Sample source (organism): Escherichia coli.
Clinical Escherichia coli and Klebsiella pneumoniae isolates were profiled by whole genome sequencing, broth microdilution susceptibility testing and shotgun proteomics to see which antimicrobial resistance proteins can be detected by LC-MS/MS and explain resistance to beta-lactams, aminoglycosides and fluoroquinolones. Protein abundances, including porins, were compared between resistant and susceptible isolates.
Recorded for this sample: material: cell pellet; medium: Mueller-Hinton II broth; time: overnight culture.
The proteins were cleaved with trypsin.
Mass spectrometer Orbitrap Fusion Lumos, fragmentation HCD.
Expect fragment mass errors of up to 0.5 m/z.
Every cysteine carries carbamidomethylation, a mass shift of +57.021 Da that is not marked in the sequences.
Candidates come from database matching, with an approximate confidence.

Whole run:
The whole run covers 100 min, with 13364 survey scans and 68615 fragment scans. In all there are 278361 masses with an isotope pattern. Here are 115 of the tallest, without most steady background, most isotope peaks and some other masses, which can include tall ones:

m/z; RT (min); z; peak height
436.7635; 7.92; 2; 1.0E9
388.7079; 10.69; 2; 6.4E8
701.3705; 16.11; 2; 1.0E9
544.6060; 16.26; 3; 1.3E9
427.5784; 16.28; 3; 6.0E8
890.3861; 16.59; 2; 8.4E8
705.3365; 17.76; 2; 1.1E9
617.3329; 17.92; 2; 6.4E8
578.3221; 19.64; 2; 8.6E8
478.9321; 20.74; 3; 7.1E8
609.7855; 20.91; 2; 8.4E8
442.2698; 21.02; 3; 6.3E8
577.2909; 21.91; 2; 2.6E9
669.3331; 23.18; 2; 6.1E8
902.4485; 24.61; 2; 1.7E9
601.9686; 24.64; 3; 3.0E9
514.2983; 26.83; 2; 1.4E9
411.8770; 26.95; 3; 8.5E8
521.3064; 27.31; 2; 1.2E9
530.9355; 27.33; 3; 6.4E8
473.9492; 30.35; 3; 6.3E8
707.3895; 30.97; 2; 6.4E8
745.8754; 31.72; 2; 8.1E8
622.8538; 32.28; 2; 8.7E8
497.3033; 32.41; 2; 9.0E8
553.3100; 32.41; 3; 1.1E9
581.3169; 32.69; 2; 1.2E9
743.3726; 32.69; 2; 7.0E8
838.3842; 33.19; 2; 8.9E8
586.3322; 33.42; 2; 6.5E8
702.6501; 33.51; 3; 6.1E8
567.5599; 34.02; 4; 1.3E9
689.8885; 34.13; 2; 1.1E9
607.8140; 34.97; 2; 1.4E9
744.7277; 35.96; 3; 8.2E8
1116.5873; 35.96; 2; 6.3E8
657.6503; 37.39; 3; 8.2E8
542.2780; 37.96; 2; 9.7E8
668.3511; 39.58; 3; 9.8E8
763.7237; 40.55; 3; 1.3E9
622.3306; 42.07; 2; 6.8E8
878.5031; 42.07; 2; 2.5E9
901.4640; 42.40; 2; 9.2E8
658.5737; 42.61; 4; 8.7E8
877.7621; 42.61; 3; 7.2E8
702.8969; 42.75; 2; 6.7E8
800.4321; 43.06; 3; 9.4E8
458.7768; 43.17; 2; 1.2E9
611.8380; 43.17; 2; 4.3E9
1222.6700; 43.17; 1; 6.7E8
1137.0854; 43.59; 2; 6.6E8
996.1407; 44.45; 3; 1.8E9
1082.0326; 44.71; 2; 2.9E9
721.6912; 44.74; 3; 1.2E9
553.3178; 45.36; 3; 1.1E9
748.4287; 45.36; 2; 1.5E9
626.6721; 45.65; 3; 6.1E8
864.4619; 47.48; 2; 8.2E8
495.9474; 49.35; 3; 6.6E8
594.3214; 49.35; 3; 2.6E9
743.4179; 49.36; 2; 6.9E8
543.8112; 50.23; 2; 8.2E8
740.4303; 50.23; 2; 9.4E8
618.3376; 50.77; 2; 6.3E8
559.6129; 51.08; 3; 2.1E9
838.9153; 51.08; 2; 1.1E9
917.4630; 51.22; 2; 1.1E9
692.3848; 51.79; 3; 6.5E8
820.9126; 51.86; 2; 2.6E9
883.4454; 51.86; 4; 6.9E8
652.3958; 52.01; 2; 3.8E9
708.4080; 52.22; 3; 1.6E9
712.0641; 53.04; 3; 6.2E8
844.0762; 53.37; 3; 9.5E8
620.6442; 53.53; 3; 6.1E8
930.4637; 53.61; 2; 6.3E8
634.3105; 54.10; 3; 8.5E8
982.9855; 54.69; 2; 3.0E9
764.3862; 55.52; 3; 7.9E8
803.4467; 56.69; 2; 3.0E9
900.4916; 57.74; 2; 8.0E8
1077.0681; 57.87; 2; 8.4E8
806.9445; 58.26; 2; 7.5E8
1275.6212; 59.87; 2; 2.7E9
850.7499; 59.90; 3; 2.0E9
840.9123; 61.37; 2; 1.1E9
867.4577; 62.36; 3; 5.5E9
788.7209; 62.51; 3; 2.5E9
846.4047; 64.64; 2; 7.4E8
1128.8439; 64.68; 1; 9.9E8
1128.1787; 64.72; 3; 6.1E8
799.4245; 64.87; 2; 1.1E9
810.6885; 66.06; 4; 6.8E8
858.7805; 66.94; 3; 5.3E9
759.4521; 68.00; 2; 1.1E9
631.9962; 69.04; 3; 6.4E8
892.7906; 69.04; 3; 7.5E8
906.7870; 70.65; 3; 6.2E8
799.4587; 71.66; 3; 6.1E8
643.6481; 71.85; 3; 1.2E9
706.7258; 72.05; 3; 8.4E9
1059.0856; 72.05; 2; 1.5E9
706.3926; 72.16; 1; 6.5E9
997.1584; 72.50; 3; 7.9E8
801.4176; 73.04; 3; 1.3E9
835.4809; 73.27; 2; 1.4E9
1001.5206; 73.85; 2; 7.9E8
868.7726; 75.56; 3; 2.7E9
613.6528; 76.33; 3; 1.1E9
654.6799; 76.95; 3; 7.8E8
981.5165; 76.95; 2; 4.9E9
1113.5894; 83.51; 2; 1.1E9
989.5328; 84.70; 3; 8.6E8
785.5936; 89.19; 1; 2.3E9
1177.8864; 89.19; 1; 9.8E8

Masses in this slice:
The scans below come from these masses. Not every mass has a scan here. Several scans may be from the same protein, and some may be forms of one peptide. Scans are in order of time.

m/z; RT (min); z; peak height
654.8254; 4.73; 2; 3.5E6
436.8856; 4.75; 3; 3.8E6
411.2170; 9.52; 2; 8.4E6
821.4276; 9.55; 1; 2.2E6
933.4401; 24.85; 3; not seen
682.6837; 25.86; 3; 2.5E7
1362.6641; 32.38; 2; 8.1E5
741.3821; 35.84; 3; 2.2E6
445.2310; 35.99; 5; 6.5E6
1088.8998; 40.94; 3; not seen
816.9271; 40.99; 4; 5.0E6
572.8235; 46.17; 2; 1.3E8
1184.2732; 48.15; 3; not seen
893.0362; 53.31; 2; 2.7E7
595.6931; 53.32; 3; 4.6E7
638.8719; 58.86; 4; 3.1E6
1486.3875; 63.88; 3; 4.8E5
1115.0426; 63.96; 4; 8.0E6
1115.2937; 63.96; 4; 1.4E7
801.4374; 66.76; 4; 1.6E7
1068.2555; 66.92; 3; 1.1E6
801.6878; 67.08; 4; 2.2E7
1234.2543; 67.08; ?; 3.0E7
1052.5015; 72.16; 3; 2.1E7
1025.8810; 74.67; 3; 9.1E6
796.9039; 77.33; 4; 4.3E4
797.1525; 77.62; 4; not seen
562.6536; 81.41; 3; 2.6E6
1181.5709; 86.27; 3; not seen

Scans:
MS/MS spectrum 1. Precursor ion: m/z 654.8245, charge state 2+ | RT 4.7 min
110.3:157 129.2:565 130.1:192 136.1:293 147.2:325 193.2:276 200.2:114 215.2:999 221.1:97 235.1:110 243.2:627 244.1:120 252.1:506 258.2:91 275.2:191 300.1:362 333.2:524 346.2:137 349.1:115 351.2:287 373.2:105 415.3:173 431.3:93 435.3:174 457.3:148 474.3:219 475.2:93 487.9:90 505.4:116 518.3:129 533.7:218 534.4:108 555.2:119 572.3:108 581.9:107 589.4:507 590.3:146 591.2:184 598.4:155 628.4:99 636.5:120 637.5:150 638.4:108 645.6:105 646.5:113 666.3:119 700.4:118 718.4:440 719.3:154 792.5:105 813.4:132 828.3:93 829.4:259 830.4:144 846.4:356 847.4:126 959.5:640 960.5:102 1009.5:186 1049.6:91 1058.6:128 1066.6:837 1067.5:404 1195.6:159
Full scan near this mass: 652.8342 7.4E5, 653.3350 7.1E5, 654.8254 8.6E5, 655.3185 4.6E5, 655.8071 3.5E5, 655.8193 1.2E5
Fragment matches: {"y(1)-H2O": 129.2, "immonium Y": 136.1, "y(1)": 147.2, "a(2)": 215.2, "b(2)": 243.2, "y(2)-NH3": 258.2, "y(2)": 275.2, "b(3)": 300.1, "y(3)": 346.2, "a(4)": 435.3, "y(4)-NH3": 457.3, "y(4)": 474.3, "y(4) 13C": 475.2, "y(8)++": 505.4, "y(9)++": 533.7, "y(5)-NH3": 572.3, "b(10)++": 581.9, "y(5)": 589.4, "y(5) 13C": 590.3, "b(5)": 591.2, "y(10)++": 598.4, "y(6)-H2O": 700.4, "y(6)": 718.4, "y(6) 13C": 719.3, "y(7)-NH3": 829.4, "y(7)-NH3 13C": 830.4, "y(7)": 846.4, "y(7) 13C": 847.4, "y(8)": 1009.5, "y(9)": 1066.6, "y(9) 13C": 1067.5, "y(10)": 1195.6}
Sequence: LEGYQEDQAKK
ID confidence: 99%
Also possible: none
From: Protein YdgA (ydgA, P77804)

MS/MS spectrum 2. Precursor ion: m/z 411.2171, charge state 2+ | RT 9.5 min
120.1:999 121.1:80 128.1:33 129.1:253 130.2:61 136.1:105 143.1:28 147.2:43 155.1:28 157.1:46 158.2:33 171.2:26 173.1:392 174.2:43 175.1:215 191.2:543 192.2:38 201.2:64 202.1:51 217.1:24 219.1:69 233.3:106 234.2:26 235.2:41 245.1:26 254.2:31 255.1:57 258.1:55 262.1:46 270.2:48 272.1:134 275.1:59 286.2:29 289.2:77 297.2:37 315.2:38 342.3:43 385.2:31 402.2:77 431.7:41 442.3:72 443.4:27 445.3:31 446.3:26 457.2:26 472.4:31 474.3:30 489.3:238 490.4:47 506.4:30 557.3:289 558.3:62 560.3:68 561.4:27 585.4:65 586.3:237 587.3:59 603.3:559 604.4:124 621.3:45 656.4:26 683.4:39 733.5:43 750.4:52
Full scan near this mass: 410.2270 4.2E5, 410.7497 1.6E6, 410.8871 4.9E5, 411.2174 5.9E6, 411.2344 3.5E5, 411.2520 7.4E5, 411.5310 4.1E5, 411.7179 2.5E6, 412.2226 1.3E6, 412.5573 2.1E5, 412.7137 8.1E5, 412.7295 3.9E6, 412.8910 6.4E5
Fragment matches: {"immonium F": 120.1, "y(1)-H2O": 157.1, "y(1)": 175.1, "a(2)": 191.2, "b(2)-H2O": 201.2, "b(2)": 219.1, "y(2)-NH3": 272.1, "y(2)": 289.2, "b(3)-H2O": 315.2, "y(3)-NH3": 385.2, "y(4)": 489.3, "y(4) 13C": 490.4, "y(5)-H2O": 585.4, "y(5)-NH3": 586.3, "y(5)-NH3 13C": 587.3, "y(5)": 603.3, "y(5) 13C": 604.4, "y(6)": 750.4}
Sequence: AFNSLNR
ID confidence: 99%
Also possible: none
From: Anaerobic dimethyl sulfoxide reductase chain YnfH (ynfH, P76173) (or a close relative)

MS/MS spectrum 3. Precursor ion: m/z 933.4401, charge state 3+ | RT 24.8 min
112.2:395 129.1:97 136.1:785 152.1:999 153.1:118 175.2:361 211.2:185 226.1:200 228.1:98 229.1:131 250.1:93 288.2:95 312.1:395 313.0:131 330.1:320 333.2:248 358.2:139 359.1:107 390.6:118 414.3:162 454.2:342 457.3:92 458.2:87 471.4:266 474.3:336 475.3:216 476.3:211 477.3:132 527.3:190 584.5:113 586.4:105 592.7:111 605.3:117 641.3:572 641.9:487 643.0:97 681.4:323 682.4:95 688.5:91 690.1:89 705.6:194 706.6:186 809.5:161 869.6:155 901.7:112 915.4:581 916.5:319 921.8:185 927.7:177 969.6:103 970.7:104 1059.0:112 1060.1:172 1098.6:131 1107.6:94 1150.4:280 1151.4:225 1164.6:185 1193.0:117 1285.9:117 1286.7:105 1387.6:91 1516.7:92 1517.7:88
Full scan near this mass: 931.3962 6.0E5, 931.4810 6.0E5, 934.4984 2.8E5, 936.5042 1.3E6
Fragment matches: {"y(1)": 175.2, "b(2)-NH3": 211.2, "b(2)": 228.1, "y(2)-NH3": 229.1, "b(4)": 414.3, "y(4)-NH3": 454.2, "y(4)": 471.4, "b(5)": 527.3, "y(5)": 584.5, "b(12)++": 641.3, "y(6)": 681.4, "y(6) 13C": 682.4, "y(8)": 809.5, "b(16)++": 915.4, "y(9)": 969.6, "b(19)++": 1059.0, "y(10)": 1098.6, "b(20)++": 1107.6, "y(21)++": 1193.0, "y(23)++": 1285.9, "y(12)": 1387.6, "y(13)": 1516.7, "y(13) 13C": 1517.7}
Sequence: ARGEIPRGESLDECEECGAPIPQAR via the M+1 peak
ID confidence: 99%
Also possible: none
From: Uncharacterized protein YbiI (ybiI, P41039)

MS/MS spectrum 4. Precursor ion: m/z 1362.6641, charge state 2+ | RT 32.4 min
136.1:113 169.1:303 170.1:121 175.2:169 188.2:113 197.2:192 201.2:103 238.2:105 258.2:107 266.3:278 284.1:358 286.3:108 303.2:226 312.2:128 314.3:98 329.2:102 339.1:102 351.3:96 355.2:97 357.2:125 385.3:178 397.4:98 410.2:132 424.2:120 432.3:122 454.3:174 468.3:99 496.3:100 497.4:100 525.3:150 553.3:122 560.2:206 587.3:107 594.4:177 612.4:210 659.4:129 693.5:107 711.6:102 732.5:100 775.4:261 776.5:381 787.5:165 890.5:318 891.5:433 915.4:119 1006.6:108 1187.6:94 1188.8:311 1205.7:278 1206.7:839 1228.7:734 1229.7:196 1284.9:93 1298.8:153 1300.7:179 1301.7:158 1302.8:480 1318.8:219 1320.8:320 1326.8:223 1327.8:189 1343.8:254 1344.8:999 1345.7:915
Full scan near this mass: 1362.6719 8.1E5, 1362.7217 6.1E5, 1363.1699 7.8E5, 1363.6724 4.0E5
Fragment matches: {"y(1)": 175.2, "b(3)-H2O": 238.2, "y(2)-NH3": 286.3, "y(2)": 303.2, "b(4)": 355.2, "b(5)-H2O": 424.2, "y(3)": 432.3, "y(4)": 560.2, "b(7)-H2O": 594.4, "b(7)": 612.4, "y(5)": 659.4, "b(8)-H2O": 693.5, "b(8)": 711.6, "y(6)": 787.5, "y(7)": 915.4, "b(11)-H2O": 1006.6, "y(10)": 1228.7, "y(10) 13C": 1229.7, "y(11)": 1343.8}
Sequence: ASPVSLGVPSEATANN[Deamidated]GQQQQVQEQR
ID confidence: 90%
Also possible: none
From: Anti-sigma-E factor RseA (rseA, P0AFX7)

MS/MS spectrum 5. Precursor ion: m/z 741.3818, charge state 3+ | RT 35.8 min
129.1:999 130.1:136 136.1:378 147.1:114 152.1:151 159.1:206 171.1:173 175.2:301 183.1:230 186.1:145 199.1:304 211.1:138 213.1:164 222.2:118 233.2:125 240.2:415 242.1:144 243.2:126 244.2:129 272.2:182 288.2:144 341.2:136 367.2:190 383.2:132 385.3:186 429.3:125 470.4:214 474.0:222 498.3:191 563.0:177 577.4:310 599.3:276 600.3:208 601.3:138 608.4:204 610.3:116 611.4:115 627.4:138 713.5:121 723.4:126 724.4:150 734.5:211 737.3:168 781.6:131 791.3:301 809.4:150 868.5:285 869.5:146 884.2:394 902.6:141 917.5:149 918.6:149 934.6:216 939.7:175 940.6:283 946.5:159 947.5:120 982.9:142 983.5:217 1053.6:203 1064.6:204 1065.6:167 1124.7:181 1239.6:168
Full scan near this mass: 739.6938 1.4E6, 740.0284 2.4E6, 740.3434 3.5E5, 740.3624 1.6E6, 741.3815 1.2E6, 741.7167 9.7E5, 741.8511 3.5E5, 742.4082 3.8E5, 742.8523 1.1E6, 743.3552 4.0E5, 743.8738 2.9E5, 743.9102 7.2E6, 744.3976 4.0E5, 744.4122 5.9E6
Fragment matches: {"immonium W": 159.1, "y(1)": 175.2, "b(2)-H2O": 240.2, "y(10)++": 563.0, "y(5)": 608.4, "y(13)++ or b(13)-H2O++": 734.5, "y(14)++": 791.3, "y(7)": 868.5, "y(7) 13C": 869.5, "y(15)++": 884.2, "y(16)++": 934.6, "b(8)": 983.5, "y(9)": 1053.6, "y(10)": 1124.7, "y(11)": 1239.6}
Sequence: EKPTWLEVDAGKMEGTFKR
ID confidence: 99%
Also possible: none
From: Small ribosomal subunit protein uS4 (rpsD, P0A7W0)

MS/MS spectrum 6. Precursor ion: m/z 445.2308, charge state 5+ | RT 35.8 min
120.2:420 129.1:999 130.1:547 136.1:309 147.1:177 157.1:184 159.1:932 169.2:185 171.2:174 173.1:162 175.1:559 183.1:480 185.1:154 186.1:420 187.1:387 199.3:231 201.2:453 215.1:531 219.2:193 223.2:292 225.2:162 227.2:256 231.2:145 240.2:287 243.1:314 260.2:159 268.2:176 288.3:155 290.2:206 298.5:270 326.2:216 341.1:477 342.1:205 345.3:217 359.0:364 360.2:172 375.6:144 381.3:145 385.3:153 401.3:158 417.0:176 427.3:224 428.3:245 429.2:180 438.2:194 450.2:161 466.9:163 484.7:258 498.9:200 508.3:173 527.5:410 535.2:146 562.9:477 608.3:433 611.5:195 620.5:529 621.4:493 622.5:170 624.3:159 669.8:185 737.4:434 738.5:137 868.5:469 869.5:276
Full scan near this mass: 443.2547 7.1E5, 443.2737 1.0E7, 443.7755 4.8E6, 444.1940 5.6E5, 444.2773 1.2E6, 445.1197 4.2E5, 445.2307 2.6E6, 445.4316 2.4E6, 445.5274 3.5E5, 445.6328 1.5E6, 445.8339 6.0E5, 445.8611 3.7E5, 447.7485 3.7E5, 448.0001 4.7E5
The same neutral mass as scan 5, in a different charge state and at about the same time. Shared peaks include scan 5's y(1), y(5), y(7) and y(10)++.
Fragment matches: {"immonium F": 120.2, "y(1)-H2O": 157.1, "immonium W": 159.1, "y(1)": 175.1, "b(2)-H2O": 240.2, "b(4)-H2O": 438.2, "y(3)": 450.2, "y(8)++": 498.9, "y(9)++": 527.5, "y(10)++": 562.9, "y(5)": 608.3, "y(11)++": 620.5, "b(5)-H2O": 624.3, "y(12)++": 669.8, "y(6)": 737.4, "y(6) 13C": 738.5, "y(7)": 868.5, "y(7) 13C": 869.5}
Sequence: EKPTWLEVDAGKMEGTFKR
ID confidence: 99%
Also possible: none
From: Small ribosomal subunit protein uS4 (rpsD, P0A7W0)

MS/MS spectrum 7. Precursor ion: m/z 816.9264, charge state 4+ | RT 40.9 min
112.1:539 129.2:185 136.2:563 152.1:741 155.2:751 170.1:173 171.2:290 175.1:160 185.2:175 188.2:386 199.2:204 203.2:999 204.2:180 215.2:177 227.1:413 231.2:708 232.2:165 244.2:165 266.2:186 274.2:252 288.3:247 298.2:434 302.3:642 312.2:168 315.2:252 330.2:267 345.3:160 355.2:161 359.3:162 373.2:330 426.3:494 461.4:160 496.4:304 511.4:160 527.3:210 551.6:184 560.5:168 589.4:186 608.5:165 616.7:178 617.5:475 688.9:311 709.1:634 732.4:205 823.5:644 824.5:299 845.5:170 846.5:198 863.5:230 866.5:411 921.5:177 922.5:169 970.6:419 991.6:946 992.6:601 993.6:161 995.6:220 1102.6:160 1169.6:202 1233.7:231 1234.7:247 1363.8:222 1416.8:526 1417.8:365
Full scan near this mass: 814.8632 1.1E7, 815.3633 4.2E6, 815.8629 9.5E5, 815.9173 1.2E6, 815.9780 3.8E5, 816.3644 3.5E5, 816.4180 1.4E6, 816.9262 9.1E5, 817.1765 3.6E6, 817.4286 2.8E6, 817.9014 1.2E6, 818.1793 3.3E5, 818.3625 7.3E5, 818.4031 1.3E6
Fragment matches: {"a(2)": 203.2, "b(2)": 231.2, "a(3)": 274.2, "b(3)": 302.3, "b(4)-H2O": 355.2, "b(4)": 373.2, "y(3)": 461.4, "y(8)++": 496.4, "y(9)++": 560.5, "y(4)": 589.4, "y(12)++": 709.1, "y(6)": 823.5, "y(6) 13C": 824.5, "a(8)": 845.5, "y(15)-H2O++": 863.5, "b(9)": 970.6, "y(8)": 991.6, "y(8) 13C": 992.6, "y(9)-NH3": 1102.6, "y(12)": 1416.8, "y(12) 13C": 1417.8}
Sequence: VMAAIEEEPVRQPATLIPEAQPAPHQWQK
ID confidence: 90%
Also possible: none
From: Anti-sigma-E factor RseA (rseA, P0AFX7)

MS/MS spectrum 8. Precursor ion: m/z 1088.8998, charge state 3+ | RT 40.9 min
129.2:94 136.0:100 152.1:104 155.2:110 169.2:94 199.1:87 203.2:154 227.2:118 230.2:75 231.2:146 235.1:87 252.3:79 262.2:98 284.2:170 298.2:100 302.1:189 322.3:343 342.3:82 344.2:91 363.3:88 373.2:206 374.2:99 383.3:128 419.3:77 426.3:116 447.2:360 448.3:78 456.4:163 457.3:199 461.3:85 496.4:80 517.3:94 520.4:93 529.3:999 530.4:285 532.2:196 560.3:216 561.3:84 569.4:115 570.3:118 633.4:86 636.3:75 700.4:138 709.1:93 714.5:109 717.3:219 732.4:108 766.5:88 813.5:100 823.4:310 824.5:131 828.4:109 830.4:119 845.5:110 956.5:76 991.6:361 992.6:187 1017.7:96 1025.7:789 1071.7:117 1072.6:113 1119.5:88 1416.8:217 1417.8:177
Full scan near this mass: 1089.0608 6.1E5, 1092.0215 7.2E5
The same neutral mass as scan 7, in a different charge state and at about the same time. Shared peaks include scan 7's b(4), y(3), y(6), y(8), y(8)++, y(9)++, y(12) and y(12)++.
Fragment matches: {"y(1)-H2O": 129.2, "a(2)": 203.2, "b(2)": 231.2, "b(3)-H2O": 284.2, "b(3)": 302.1, "b(4)": 373.2, "y(3)": 461.3, "y(8)++": 496.4, "y(9)++": 560.3, "y(12)++": 709.1, "y(6)": 823.4, "y(6) 13C": 824.5, "y(17)++": 956.5, "y(8)": 991.6, "y(8) 13C": 992.6, "y(9)": 1119.5, "y(12)": 1416.8, "y(12) 13C": 1417.8}
Sequence: VMAAIEEEPVRQPATLIPEAQPAPHQWQK
ID confidence: 90%
Also possible: none
From: Anti-sigma-E factor RseA (rseA, P0AFX7)

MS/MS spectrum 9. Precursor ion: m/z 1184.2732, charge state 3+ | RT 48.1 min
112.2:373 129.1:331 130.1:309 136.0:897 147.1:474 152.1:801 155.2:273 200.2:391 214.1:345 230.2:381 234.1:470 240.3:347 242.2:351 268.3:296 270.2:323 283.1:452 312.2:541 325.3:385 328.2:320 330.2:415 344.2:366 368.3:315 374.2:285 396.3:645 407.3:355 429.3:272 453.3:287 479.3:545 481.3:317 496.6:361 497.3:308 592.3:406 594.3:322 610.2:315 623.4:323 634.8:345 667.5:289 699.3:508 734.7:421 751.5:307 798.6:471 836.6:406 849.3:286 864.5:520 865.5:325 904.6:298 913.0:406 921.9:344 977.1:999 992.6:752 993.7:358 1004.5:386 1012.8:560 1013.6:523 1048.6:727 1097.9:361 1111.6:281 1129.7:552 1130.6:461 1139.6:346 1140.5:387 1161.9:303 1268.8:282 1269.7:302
Fragment matches: {"y(1)-H2O or a(1)": 129.1, "y(1)": 147.1, "y(2)": 234.1, "b(3)": 407.3, "b(5)": 623.4, "b(6)": 751.5, "b(13)++": 798.6, "b(14)++": 849.3, "b(7)": 864.5, "b(7) 13C": 865.5, "b(15)++": 913.0, "b(16)++": 977.1, "b(8)": 992.6, "b(8) 13C": 993.7, "b(17)++": 1012.8, "b(19)++": 1097.9, "y(11)-H2O": 1111.6, "y(11)": 1129.7, "y(11) 13C": 1130.6, "b(20)++": 1161.9, "b(10)": 1268.8}
Sequence: RLHSEQLQFEQAQTQQAAVQVPGIQTLGTQSQ via the M+1 peak
ID confidence: 30%
Also possible: RLHSEQLQFEQ[Deamidated]AQTQQAAVQVPGIQTLGTQSQ (prob. 20%); RLHSEQLQ[Deamidated]FEQAQTQQAAVQVPGIQTLGTQSQ (prob. 15%); RLHSEQLQFEQAQTQQ[Deamidated]AAVQVPGIQTLGTQSQ (prob. 10%)
Deamidation and a 13C precursor both add about 1 Da.
From: Anti-sigma-E factor RseA (rseA, P0AFX7), if the peptide is right

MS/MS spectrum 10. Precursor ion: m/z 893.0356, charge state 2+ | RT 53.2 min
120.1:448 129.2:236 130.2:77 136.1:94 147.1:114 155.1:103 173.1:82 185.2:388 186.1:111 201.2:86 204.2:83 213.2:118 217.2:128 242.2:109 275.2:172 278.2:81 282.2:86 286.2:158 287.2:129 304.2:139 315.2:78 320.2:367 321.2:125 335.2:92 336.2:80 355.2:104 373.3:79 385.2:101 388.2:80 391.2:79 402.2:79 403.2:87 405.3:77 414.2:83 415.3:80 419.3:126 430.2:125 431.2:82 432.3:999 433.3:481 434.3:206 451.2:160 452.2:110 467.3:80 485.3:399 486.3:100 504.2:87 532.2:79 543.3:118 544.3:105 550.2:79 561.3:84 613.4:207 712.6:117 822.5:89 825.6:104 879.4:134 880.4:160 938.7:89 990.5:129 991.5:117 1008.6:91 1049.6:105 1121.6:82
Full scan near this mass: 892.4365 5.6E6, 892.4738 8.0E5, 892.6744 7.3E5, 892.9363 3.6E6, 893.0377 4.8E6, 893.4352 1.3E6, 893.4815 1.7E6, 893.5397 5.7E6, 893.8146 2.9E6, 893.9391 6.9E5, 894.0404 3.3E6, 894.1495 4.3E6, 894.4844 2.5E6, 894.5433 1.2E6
Fragment matches: {"immonium F": 120.1, "a(2) or y(1)-H2O": 129.2, "y(1)": 147.1, "y(2)": 204.2, "y(3)": 275.2, "b(3)-H2O": 286.2, "b(3)": 304.2, "b(4)-H2O": 373.3, "y(4)": 388.2, "b(4)": 391.2, "y(5)-H2O": 467.3, "y(5)": 485.3, "y(5) 13C": 486.3, "y(6)": 613.4, "y(7)": 712.6, "y(8)": 825.6, "y(9)": 938.7}
Sequence: GVFSSQLQLLVKPIAGK
ID confidence: 99%
Also possible: none
From: Protein YdgA (ydgA, P77804)

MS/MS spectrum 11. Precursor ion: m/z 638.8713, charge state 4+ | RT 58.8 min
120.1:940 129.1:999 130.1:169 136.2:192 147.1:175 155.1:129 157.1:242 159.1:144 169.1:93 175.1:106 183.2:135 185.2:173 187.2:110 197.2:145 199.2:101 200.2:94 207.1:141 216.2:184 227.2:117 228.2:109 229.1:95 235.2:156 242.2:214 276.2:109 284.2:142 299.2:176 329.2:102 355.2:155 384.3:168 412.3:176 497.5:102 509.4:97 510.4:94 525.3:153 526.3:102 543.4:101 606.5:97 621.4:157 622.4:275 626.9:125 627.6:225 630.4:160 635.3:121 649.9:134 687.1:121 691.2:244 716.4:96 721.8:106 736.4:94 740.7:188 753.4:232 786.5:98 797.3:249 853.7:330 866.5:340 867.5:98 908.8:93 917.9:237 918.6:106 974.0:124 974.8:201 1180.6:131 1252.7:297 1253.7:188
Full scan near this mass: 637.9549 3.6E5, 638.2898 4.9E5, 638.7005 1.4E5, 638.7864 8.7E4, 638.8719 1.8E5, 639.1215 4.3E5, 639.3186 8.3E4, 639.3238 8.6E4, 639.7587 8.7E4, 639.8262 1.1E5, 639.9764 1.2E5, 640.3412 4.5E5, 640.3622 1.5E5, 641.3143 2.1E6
Fragment matches: {"immonium F": 120.1, "a(2) or y(1)-H2O": 129.1, "y(1)": 147.1, "b(2)": 157.1, "immonium W": 159.1, "y(2)-H2O": 242.2, "a(3)": 276.2, "y(5)++": 329.2, "y(4)-H2O": 525.3, "y(4)": 543.4, "y(11)++": 626.9, "y(17)+++": 649.9, "y(19)+++": 721.8, "y(13)++": 740.7, "y(6)": 786.5, "y(15)++": 853.7, "y(16)++": 917.9, "y(17)++": 974.0, "y(11)": 1252.7, "y(11) 13C": 1253.7}
Sequence: GVFSSQLQLLVKPIAGKENPWIK
ID confidence: 99%
Also possible: none
From: Protein YdgA (ydgA, P77804)

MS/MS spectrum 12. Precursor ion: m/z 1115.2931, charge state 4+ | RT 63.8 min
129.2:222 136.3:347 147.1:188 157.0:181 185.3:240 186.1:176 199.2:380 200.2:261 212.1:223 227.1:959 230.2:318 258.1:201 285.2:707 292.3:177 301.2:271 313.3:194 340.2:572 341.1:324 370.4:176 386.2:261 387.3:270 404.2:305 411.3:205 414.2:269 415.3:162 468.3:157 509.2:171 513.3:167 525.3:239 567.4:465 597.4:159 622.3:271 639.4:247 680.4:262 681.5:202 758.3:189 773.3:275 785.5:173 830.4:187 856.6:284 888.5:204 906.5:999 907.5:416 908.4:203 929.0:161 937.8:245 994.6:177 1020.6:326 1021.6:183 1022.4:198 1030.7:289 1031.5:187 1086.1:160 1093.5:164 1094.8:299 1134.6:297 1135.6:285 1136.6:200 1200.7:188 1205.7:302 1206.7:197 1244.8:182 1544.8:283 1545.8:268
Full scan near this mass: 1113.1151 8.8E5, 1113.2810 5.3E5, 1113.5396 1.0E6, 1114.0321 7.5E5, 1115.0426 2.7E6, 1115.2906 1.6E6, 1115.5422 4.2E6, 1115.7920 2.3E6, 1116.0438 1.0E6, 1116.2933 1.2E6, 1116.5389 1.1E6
Fragment matches: {"a(2) or y(1)-H2O": 129.2, "immonium Y": 136.3, "y(1)": 147.1, "b(2)": 157.0, "y(2)-H2O": 258.1, "b(3)": 285.2, "y(3)-H2O": 386.2, "y(3)-NH3": 387.3, "y(3)": 404.2, "b(5)": 513.3, "y(4)": 567.4, "y(5)": 680.4, "b(15)++": 856.6, "y(7)-H2O": 888.5, "y(7)": 906.5, "y(7) 13C": 907.5, "y(16)++ or b(16)-H2O++": 929.0, "y(8)": 1020.6, "y(8) 13C": 1021.6, "b(18)++": 1030.7, "b(10)": 1093.5, "b(19)++": 1094.8, "y(9)": 1134.6, "y(10)": 1205.7, "y(10) 13C": 1206.7, "b(22)++": 1244.8, "y(13)": 1544.8, "y(13) 13C": 1545.8}
Sequence: VGQIDGEAWHQFSQQYNAQTQALLAQPEIANNPELYQEK via the M+1 peak
ID confidence: 75%
Also possible: none
From: Protein YdgA (ydgA, P77804), if the peptide is right

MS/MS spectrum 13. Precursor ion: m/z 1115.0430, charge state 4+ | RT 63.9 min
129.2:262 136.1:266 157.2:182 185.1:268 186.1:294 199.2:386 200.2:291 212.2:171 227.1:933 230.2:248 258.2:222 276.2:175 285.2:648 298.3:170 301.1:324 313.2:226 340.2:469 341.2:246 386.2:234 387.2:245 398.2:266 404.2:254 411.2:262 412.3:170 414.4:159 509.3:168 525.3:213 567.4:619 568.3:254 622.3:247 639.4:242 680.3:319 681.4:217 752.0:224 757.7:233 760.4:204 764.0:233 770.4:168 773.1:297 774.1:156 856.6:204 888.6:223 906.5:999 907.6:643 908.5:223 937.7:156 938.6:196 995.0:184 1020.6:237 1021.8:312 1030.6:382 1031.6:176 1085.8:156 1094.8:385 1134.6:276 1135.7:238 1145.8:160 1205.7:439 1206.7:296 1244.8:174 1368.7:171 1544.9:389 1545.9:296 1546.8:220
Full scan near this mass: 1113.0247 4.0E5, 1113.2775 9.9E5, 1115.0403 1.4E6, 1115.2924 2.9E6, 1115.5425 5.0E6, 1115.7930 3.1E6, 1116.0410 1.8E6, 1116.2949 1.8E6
Fragment matches: {"a(2) or y(1)-H2O": 129.2, "immonium Y": 136.1, "b(2)": 157.2, "y(2)-H2O": 258.2, "y(2)": 276.2, "b(3)": 285.2, "y(3)-H2O": 386.2, "y(3)-NH3": 387.2, "b(4)": 398.2, "y(3)": 404.2, "y(4)": 567.4, "y(4) 13C": 568.3, "y(5)": 680.3, "b(8)": 770.4, "y(13)++": 773.1, "b(15)++": 856.6, "y(7)": 906.5, "y(7) 13C": 907.6, "b(17)++": 995.0, "y(8)": 1020.6, "b(18)++": 1030.6, "b(19)++": 1094.8, "y(9)": 1134.6, "y(10)": 1205.7, "y(10) 13C": 1206.7, "b(22)++": 1244.8, "b(12)": 1368.7, "y(13)": 1544.9, "y(13) 13C": 1545.9}
Sequence: VGQIDGEAWHQFSQQYNAQTQALLAQPEIANNPELYQEK
ID confidence: 99%
Also possible: none
From: Protein YdgA (ydgA, P77804)

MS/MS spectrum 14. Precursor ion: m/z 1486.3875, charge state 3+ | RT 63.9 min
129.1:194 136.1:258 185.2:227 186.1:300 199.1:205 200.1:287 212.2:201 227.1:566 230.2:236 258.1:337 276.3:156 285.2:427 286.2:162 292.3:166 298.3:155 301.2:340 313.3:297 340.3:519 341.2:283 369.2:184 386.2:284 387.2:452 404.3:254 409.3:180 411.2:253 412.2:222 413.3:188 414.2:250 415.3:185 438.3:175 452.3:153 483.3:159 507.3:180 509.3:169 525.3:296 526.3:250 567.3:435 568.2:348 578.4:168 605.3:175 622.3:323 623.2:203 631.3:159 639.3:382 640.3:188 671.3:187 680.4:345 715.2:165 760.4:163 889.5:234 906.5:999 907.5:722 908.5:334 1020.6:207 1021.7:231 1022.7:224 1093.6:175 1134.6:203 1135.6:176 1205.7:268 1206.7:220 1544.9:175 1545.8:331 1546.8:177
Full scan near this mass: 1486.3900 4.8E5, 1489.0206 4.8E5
Same neutral mass as scan 13, in a different charge state and at about the same time. Recurring here: that scan's y(3), y(4), y(5), y(7), y(8), y(9), y(10) and y(13).
Fragment matches: {"a(2) or y(1)-H2O": 129.1, "immonium Y": 136.1, "y(2)": 276.3, "b(3)": 285.2, "y(3)-H2O": 386.2, "y(3)-NH3": 387.2, "y(3)": 404.3, "y(4)": 567.3, "a(7)": 671.3, "y(5)": 680.4, "y(7)-NH3": 889.5, "y(7)": 906.5, "y(7) 13C": 907.5, "y(8)": 1020.6, "b(10)": 1093.6, "y(9)": 1134.6, "y(10)": 1205.7, "y(10) 13C": 1206.7, "y(13)": 1544.9}
Sequence: VGQIDGEAWHQFSQQYNAQTQALLAQPEIANNPELYQEK
ID confidence: 90%
Also possible: none
From: Protein YdgA (ydgA, P77804)

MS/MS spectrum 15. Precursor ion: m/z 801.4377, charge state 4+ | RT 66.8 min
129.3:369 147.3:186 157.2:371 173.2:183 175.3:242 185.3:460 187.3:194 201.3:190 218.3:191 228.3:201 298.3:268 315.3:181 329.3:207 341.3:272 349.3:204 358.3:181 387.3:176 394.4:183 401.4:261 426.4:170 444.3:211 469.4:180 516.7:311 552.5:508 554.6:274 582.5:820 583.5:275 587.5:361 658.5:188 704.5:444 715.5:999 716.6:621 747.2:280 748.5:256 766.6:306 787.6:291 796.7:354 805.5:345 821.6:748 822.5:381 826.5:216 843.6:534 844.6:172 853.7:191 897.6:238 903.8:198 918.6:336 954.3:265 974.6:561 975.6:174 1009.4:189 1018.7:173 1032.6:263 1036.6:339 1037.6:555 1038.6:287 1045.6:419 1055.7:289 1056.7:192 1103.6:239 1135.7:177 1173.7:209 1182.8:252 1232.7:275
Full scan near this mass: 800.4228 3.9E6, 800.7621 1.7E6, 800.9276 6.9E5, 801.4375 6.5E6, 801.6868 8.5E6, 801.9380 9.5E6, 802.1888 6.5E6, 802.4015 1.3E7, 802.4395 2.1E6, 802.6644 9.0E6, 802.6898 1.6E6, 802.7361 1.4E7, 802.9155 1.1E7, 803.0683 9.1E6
Fragment matches: {"y(1)": 147.3, "y(3)++": 175.3, "y(2)-NH3": 201.3, "y(2)": 218.3, "y(3)": 349.3, "b(4)": 469.4, "b(5)": 582.5, "b(5) 13C": 583.5, "y(13)++": 747.2, "b(7)": 766.6, "y(14)-H2O++": 787.6, "y(14)++": 796.7, "y(7)": 821.6, "y(7) 13C": 822.5, "b(8)": 897.6, "y(16)++": 903.8, "y(17)++": 954.3, "y(9)": 1036.6, "b(10)-H2O": 1037.6, "b(10)": 1055.7, "b(10) 13C": 1056.7, "y(10)": 1135.7, "b(22)-H2O++": 1182.8}
Sequence: KLNLIPSMASIQTTLVNNEVSKPLFDMAK
ID confidence: 99%
Also possible: none
From: Protein YdgA (ydgA, P77804)

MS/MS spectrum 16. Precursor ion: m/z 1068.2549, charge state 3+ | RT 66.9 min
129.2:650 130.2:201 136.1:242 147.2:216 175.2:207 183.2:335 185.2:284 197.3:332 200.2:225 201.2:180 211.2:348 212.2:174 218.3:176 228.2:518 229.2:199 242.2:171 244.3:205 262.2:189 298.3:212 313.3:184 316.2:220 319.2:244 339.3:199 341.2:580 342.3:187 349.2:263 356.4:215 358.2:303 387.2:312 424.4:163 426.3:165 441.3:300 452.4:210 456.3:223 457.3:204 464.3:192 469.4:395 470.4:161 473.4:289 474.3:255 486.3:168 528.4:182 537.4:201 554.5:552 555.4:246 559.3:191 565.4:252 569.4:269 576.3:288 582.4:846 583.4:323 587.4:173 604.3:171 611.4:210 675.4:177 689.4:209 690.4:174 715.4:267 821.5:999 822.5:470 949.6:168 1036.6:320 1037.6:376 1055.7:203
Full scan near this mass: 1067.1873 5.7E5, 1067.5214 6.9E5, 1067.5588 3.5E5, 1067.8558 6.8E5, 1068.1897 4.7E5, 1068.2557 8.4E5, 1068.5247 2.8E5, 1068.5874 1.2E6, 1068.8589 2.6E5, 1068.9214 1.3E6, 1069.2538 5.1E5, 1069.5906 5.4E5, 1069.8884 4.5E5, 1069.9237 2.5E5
Same neutral mass as scan 15, in a different charge state and at about the same time. Recurring here: scan 15's b(5), b(10), y(1), y(2), y(3), y(3)++, y(7) and y(9).
Fragment matches: {"y(1)-H2O": 129.2, "y(1)": 147.2, "y(3)++": 175.2, "y(2)": 218.3, "b(2)": 242.2, "y(3)": 349.2, "b(3)": 356.4, "b(4)-NH3": 452.4, "y(4)": 464.3, "b(4)": 469.4, "b(4) 13C": 470.4, "b(10)++": 528.4, "a(5)": 554.5, "b(5)-NH3": 565.4, "b(5)": 582.4, "b(5) 13C": 583.4, "y(5)": 611.4, "y(7)": 821.5, "y(7) 13C": 822.5, "y(8)": 949.6, "y(9)": 1036.6, "b(10)-H2O": 1037.6, "b(10)": 1055.7}
Sequence: KLNLIPSMASIQTTLVNNEVSKPLFDMAK
ID confidence: 90%
Also possible: none
From: Protein YdgA (ydgA, P77804)

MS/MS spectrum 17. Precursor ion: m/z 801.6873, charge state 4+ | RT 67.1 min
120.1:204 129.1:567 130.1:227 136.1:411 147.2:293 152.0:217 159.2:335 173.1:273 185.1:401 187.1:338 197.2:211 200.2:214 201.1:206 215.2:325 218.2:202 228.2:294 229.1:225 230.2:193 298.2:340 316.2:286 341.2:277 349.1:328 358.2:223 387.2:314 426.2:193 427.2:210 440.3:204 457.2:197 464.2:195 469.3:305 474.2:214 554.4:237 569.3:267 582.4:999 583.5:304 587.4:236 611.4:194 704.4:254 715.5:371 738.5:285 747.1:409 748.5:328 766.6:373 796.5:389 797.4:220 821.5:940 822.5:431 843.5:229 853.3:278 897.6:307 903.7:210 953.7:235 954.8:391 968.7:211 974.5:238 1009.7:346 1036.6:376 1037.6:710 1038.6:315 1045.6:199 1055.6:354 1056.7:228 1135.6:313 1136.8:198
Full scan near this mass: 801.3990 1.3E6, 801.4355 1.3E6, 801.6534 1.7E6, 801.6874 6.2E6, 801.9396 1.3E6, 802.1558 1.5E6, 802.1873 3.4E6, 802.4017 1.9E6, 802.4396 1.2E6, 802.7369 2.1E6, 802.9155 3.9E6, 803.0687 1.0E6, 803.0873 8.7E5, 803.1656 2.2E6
Fragment matches: {"immonium F": 120.1, "y(1)-H2O": 129.1, "y(1)": 147.2, "y(2)-H2O": 200.2, "y(2)": 218.2, "y(3)": 349.1, "y(4)": 464.2, "b(4)": 469.3, "a(5)": 554.4, "b(5)": 582.4, "b(5) 13C": 583.5, "y(5)": 611.4, "y(13)++": 747.1, "b(7)-H2O": 748.5, "b(7)": 766.6, "y(14)++": 796.5, "y(7)": 821.5, "y(7) 13C": 822.5, "y(15)++": 853.3, "b(8)": 897.6, "y(16)++": 903.7, "b(9)": 968.7, "y(9)": 1036.6, "b(10)-H2O": 1037.6, "b(10)-H2O 13C": 1038.6, "b(10)": 1055.6, "b(10) 13C": 1056.7, "y(10)": 1135.6, "y(10) 13C": 1136.8}
Sequence: KLNLIPSMASIQTTLVNNEVSKPLFDMAK via the M+1 peak
ID confidence: 85%
Also possible: none
From: Protein YdgA (ydgA, P77804)

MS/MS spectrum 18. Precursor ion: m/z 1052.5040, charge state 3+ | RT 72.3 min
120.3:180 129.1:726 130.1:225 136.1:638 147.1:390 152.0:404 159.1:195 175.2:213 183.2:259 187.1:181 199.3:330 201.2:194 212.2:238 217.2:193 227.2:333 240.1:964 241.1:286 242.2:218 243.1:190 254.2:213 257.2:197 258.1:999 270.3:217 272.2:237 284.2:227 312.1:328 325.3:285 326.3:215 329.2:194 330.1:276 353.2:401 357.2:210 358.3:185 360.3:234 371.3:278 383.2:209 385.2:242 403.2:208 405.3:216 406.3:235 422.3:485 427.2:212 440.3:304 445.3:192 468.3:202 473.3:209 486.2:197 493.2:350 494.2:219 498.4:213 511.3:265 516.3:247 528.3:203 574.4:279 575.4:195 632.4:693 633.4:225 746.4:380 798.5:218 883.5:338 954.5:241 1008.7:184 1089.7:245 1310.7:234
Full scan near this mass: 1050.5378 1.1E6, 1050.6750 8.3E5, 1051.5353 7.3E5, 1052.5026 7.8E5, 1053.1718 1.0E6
Fragment matches: {"y(1)-H2O": 129.1, "y(1)": 147.1, "b(2)-H2O": 240.1, "y(2)-H2O": 257.2, "b(2)": 258.1, "b(3)-H2O": 353.2, "b(3)": 371.3, "y(3)": 406.3, "b(4)-H2O": 440.3, "b(5)-H2O": 511.3, "y(5)": 632.4, "y(5) 13C": 633.4, "y(6)": 746.4, "y(7)": 883.5, "y(8)": 954.5, "y(11)": 1310.7}
Sequence: EQLSALMDGETLDSELLNELAHNPEMQK
ID confidence: 90%
Also possible: none
From: Anti-sigma-E factor RseA (rseA, P0AFX7)

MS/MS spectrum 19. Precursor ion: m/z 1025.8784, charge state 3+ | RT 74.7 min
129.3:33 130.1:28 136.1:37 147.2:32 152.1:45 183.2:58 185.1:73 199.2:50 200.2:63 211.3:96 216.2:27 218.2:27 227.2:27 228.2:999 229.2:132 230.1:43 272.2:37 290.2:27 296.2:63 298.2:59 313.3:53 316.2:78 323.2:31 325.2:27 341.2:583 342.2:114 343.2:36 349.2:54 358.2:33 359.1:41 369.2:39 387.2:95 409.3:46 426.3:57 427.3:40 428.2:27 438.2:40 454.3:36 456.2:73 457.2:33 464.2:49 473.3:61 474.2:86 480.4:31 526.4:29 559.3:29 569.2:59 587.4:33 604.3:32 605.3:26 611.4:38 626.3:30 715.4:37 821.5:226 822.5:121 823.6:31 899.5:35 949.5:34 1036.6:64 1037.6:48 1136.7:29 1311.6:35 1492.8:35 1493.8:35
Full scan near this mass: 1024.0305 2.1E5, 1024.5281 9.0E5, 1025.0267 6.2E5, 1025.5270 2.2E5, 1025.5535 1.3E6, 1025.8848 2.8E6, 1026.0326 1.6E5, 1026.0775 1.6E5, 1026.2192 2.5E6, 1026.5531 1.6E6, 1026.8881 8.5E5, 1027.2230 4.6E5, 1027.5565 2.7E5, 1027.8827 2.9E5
Fragment matches: {"y(1)": 147.2, "b(2)-NH3": 211.3, "y(2)": 218.2, "b(2)": 228.2, "a(3)": 313.3, "b(3)-H2O": 323.2, "b(3)": 341.2, "y(3)": 349.2, "b(4)": 454.3, "y(4)": 464.2, "y(5)": 611.4, "y(7)": 821.5, "a(9)": 899.5, "y(8)": 949.5, "y(9)": 1036.6, "y(9) 13C": 1037.6, "y(24)++": 1311.6, "y(13)": 1493.8}
Sequence: LNLIPSMASIQTTLVNN[Deamidated]EVSKPLFDMAK
ID confidence: 25%
Also possible: LNLIPSMASIQTTLVN[Deamidated]NEVSKPLFDMAK (prob. 20%); LNLIPSMASIQTTLVNNEVSKPLFDMAK via the M+1 peak (prob. 15%); LNLIPSMASIQ[Deamidated]TTLVNNEVSKPLFDMAK (prob. 10%)
From: Protein YdgA (ydgA, P77804), if the peptide is right

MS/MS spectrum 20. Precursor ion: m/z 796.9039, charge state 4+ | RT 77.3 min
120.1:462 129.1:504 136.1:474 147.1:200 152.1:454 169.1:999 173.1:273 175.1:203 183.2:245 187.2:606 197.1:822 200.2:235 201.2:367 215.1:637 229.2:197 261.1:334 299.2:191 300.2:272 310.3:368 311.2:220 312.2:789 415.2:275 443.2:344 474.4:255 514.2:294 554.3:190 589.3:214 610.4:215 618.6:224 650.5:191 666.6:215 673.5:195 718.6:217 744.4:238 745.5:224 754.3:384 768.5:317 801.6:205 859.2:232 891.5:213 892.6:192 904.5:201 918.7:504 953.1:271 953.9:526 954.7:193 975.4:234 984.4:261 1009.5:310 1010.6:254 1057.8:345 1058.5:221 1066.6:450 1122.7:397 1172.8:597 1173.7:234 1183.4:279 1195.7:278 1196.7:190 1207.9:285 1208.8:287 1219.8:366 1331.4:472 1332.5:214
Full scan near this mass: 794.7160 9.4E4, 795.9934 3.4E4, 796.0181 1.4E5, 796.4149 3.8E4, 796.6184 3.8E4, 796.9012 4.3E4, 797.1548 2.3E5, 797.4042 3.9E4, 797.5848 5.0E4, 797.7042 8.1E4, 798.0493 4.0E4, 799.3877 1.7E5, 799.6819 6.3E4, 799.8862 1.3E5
Against scan 1, this peptide measures about 1875.95 Da heavier. Recurring here: scan 1's y(1), y(4), y(5), y(6), y(8), y(9) and y(10).
Fragment matches: {"immonium F": 120.1, "y(1)-H2O": 129.1, "immonium Y": 136.1, "y(1)": 147.1, "a(2)": 187.2, "b(2)-H2O": 197.1, "b(2)": 215.1, "a(3)": 300.2, "b(3)-H2O": 310.3, "y(4)": 474.4, "y(5)": 589.3, "y(6)": 718.6, "y(13)++": 754.3, "y(15)-H2O++": 859.2, "y(16)++": 918.7, "y(17)++": 984.4, "y(8)": 1009.5, "y(8) 13C": 1010.6, "y(18)++": 1057.8, "y(9)": 1066.6, "y(20)++": 1172.8, "y(10)": 1195.7, "y(10) 13C": 1196.7, "y(23)++": 1331.4}
Sequence: LTIPVDMATEFMTQVAKLEGYQEDQAKK
ID confidence: 99%
Also possible: none
From: Protein YdgA (ydgA, P77804)

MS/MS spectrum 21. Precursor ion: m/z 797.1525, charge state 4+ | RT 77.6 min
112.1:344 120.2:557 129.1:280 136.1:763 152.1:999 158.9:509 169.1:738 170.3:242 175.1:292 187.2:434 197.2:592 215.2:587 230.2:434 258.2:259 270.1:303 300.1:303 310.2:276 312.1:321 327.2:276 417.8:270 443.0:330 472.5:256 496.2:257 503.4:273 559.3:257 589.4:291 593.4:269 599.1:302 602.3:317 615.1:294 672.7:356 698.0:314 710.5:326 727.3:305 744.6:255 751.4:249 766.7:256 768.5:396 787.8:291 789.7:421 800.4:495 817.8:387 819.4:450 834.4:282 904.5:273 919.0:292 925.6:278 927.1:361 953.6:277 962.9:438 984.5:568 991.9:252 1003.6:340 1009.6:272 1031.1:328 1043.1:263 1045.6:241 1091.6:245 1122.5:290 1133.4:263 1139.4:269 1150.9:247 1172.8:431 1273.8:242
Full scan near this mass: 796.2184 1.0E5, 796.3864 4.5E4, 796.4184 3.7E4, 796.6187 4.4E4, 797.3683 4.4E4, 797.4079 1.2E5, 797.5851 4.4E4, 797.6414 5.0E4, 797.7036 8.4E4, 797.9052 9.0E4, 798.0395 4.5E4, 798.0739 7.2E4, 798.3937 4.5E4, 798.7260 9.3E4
Fragment matches: {"immonium F": 120.2, "y(1)-H2O": 129.1, "immonium Y": 136.1, "a(2)": 187.2, "b(2)-H2O": 197.2, "b(2)": 215.2, "y(2)-NH3": 258.2, "a(3)": 300.1, "b(3)-H2O": 310.2, "y(5)": 589.4, "y(16)++": 919.0, "y(25)+++": 953.6, "y(17)++": 984.5, "y(8)": 1009.6, "y(19)++": 1122.5, "y(20)++": 1172.8}
Sequence: LTIPVDMATEFMTQ[Deamidated]VAKLEGYQEDQAKK
ID confidence: 30%
Also possible: LTIPVDMATEFMTQVAKLEGYQ[Deamidated]EDQAKK (prob. 30%); LTIPVDMATEFMTQVAKLEGYQEDQAKK via the M+1 peak (prob. 20%)
From: Protein YdgA (ydgA, P77804), if the peptide is right

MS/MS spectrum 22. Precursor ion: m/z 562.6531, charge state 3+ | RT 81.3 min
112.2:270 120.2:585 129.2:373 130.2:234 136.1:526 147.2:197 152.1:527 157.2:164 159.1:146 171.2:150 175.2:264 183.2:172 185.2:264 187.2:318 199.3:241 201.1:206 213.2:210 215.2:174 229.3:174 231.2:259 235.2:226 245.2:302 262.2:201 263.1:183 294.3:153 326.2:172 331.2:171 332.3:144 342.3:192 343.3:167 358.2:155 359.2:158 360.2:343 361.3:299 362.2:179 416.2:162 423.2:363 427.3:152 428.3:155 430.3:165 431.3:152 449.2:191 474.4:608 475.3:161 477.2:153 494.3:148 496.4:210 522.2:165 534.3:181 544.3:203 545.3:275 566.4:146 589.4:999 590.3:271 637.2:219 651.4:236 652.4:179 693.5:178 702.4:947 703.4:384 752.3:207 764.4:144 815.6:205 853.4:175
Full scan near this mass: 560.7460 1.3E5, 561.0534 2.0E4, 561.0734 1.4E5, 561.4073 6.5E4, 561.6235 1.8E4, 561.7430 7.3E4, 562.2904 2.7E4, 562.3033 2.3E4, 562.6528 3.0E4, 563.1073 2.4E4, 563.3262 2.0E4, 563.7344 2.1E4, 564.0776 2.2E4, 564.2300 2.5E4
Fragment matches: {"y(1)-H2O": 157.2, "y(1)": 175.2, "y(2)-NH3": 245.2, "y(2)": 262.2, "b(3)-NH3": 326.2, "y(3)": 361.3, "a(4)": 428.3, "y(4)": 474.4, "y(4) 13C": 475.3, "b(6)-H2O": 566.4, "y(5)": 589.4, "y(5) 13C": 590.3, "y(6)": 702.4, "y(6) 13C": 703.4, "y(7)": 815.6, "b(9)-H2O": 853.4}
Sequence: QTLLGAADTLIDLVSR
ID confidence: 99%
Also possible: none
From: Hydroxylamine reductase (hcp, Q8X6L0)

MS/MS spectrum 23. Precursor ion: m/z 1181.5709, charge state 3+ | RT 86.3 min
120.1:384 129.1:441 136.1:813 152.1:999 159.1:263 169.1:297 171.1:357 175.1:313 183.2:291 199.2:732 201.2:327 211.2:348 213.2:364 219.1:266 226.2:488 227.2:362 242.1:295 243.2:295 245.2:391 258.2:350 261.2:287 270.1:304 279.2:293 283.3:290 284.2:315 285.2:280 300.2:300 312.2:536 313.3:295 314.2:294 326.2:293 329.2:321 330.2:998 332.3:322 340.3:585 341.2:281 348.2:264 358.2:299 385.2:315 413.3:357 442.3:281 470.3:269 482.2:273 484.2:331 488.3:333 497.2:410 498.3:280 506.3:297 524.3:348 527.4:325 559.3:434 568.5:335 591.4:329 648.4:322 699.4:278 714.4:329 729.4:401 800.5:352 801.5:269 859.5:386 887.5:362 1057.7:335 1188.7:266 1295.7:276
Fragment matches: -
Sequence: no confident match

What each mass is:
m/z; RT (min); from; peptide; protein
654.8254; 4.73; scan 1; LEGYQEDQAKK; ydgA
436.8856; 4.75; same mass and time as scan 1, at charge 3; LEGYQEDQAKK; ydgA
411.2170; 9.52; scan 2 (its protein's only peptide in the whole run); AFNSLNR; ynfH (or a close relative) (rests on one peptide)
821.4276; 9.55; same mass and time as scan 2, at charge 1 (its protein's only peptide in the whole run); AFNSLNR; ynfH (or a close relative) (rests on one peptide)
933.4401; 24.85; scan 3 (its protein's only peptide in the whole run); ARGEIPRGESLDECEECGAPIPQAR via the M+1 peak; ybiI (rests on one peptide)
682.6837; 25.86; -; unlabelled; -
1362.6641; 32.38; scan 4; ASPVSLGVPSEATANN[Deamidated]GQQQQVQEQR; rseA
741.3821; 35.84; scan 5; EKPTWLEVDAGKMEGTFKR; rpsD
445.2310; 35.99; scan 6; EKPTWLEVDAGKMEGTFKR; rpsD
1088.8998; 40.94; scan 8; VMAAIEEEPVRQPATLIPEAQPAPHQWQK; rseA
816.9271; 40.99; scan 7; VMAAIEEEPVRQPATLIPEAQPAPHQWQK; rseA
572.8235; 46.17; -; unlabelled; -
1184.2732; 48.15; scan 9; RLHSEQLQFEQAQTQQAAVQVPGIQTLGTQSQ via the M+1 peak (only a guess); rseA, if the peptide is right
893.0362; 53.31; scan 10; GVFSSQLQLLVKPIAGK; ydgA
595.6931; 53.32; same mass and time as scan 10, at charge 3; GVFSSQLQLLVKPIAGK; ydgA
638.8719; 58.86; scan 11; GVFSSQLQLLVKPIAGKENPWIK; ydgA
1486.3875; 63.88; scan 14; VGQIDGEAWHQFSQQYNAQTQALLAQPEIANNPELYQEK; ydgA
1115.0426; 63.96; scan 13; VGQIDGEAWHQFSQQYNAQTQALLAQPEIANNPELYQEK; ydgA
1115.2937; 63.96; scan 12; VGQIDGEAWHQFSQQYNAQTQALLAQPEIANNPELYQEK via the M+1 peak (uncertain); ydgA, if the peptide is right
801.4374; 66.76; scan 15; KLNLIPSMASIQTTLVNNEVSKPLFDMAK; ydgA
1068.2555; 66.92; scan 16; KLNLIPSMASIQTTLVNNEVSKPLFDMAK; ydgA
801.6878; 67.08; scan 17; KLNLIPSMASIQTTLVNNEVSKPLFDMAK via the M+1 peak; ydgA
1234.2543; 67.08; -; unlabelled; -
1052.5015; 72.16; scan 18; EQLSALMDGETLDSELLNELAHNPEMQK; rseA
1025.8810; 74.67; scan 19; LNLIPSMASIQTTLVNN[Deamidated]EVSKPLFDMAK (only a guess); ydgA, if the peptide is right
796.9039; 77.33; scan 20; LTIPVDMATEFMTQVAKLEGYQEDQAKK; ydgA
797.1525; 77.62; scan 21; LTIPVDMATEFMTQ[Deamidated]VAKLEGYQEDQAKK (only a guess); ydgA, if the peptide is right
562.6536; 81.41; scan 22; QTLLGAADTLIDLVSR; hcp
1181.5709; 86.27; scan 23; unlabelled; -

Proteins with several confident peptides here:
- Scans 1, 10, 11, 13, 14, 15, 16, 17 and 20: 6 peptides of Protein YdgA (ydgA, P77804). These scans cover residues 63-85, 108-136, 299-337 and 406-433 of its 502 residues. Scans 12, 19 and 21 may belong here too.
- Scans 4, 7, 8 and 18: 3 peptides of Anti-sigma-E factor RseA (rseA, P0AFX7). These scans cover residues 4-31, 59-87 and 145-170 of its 216 residues. Scan 9 may belong here too.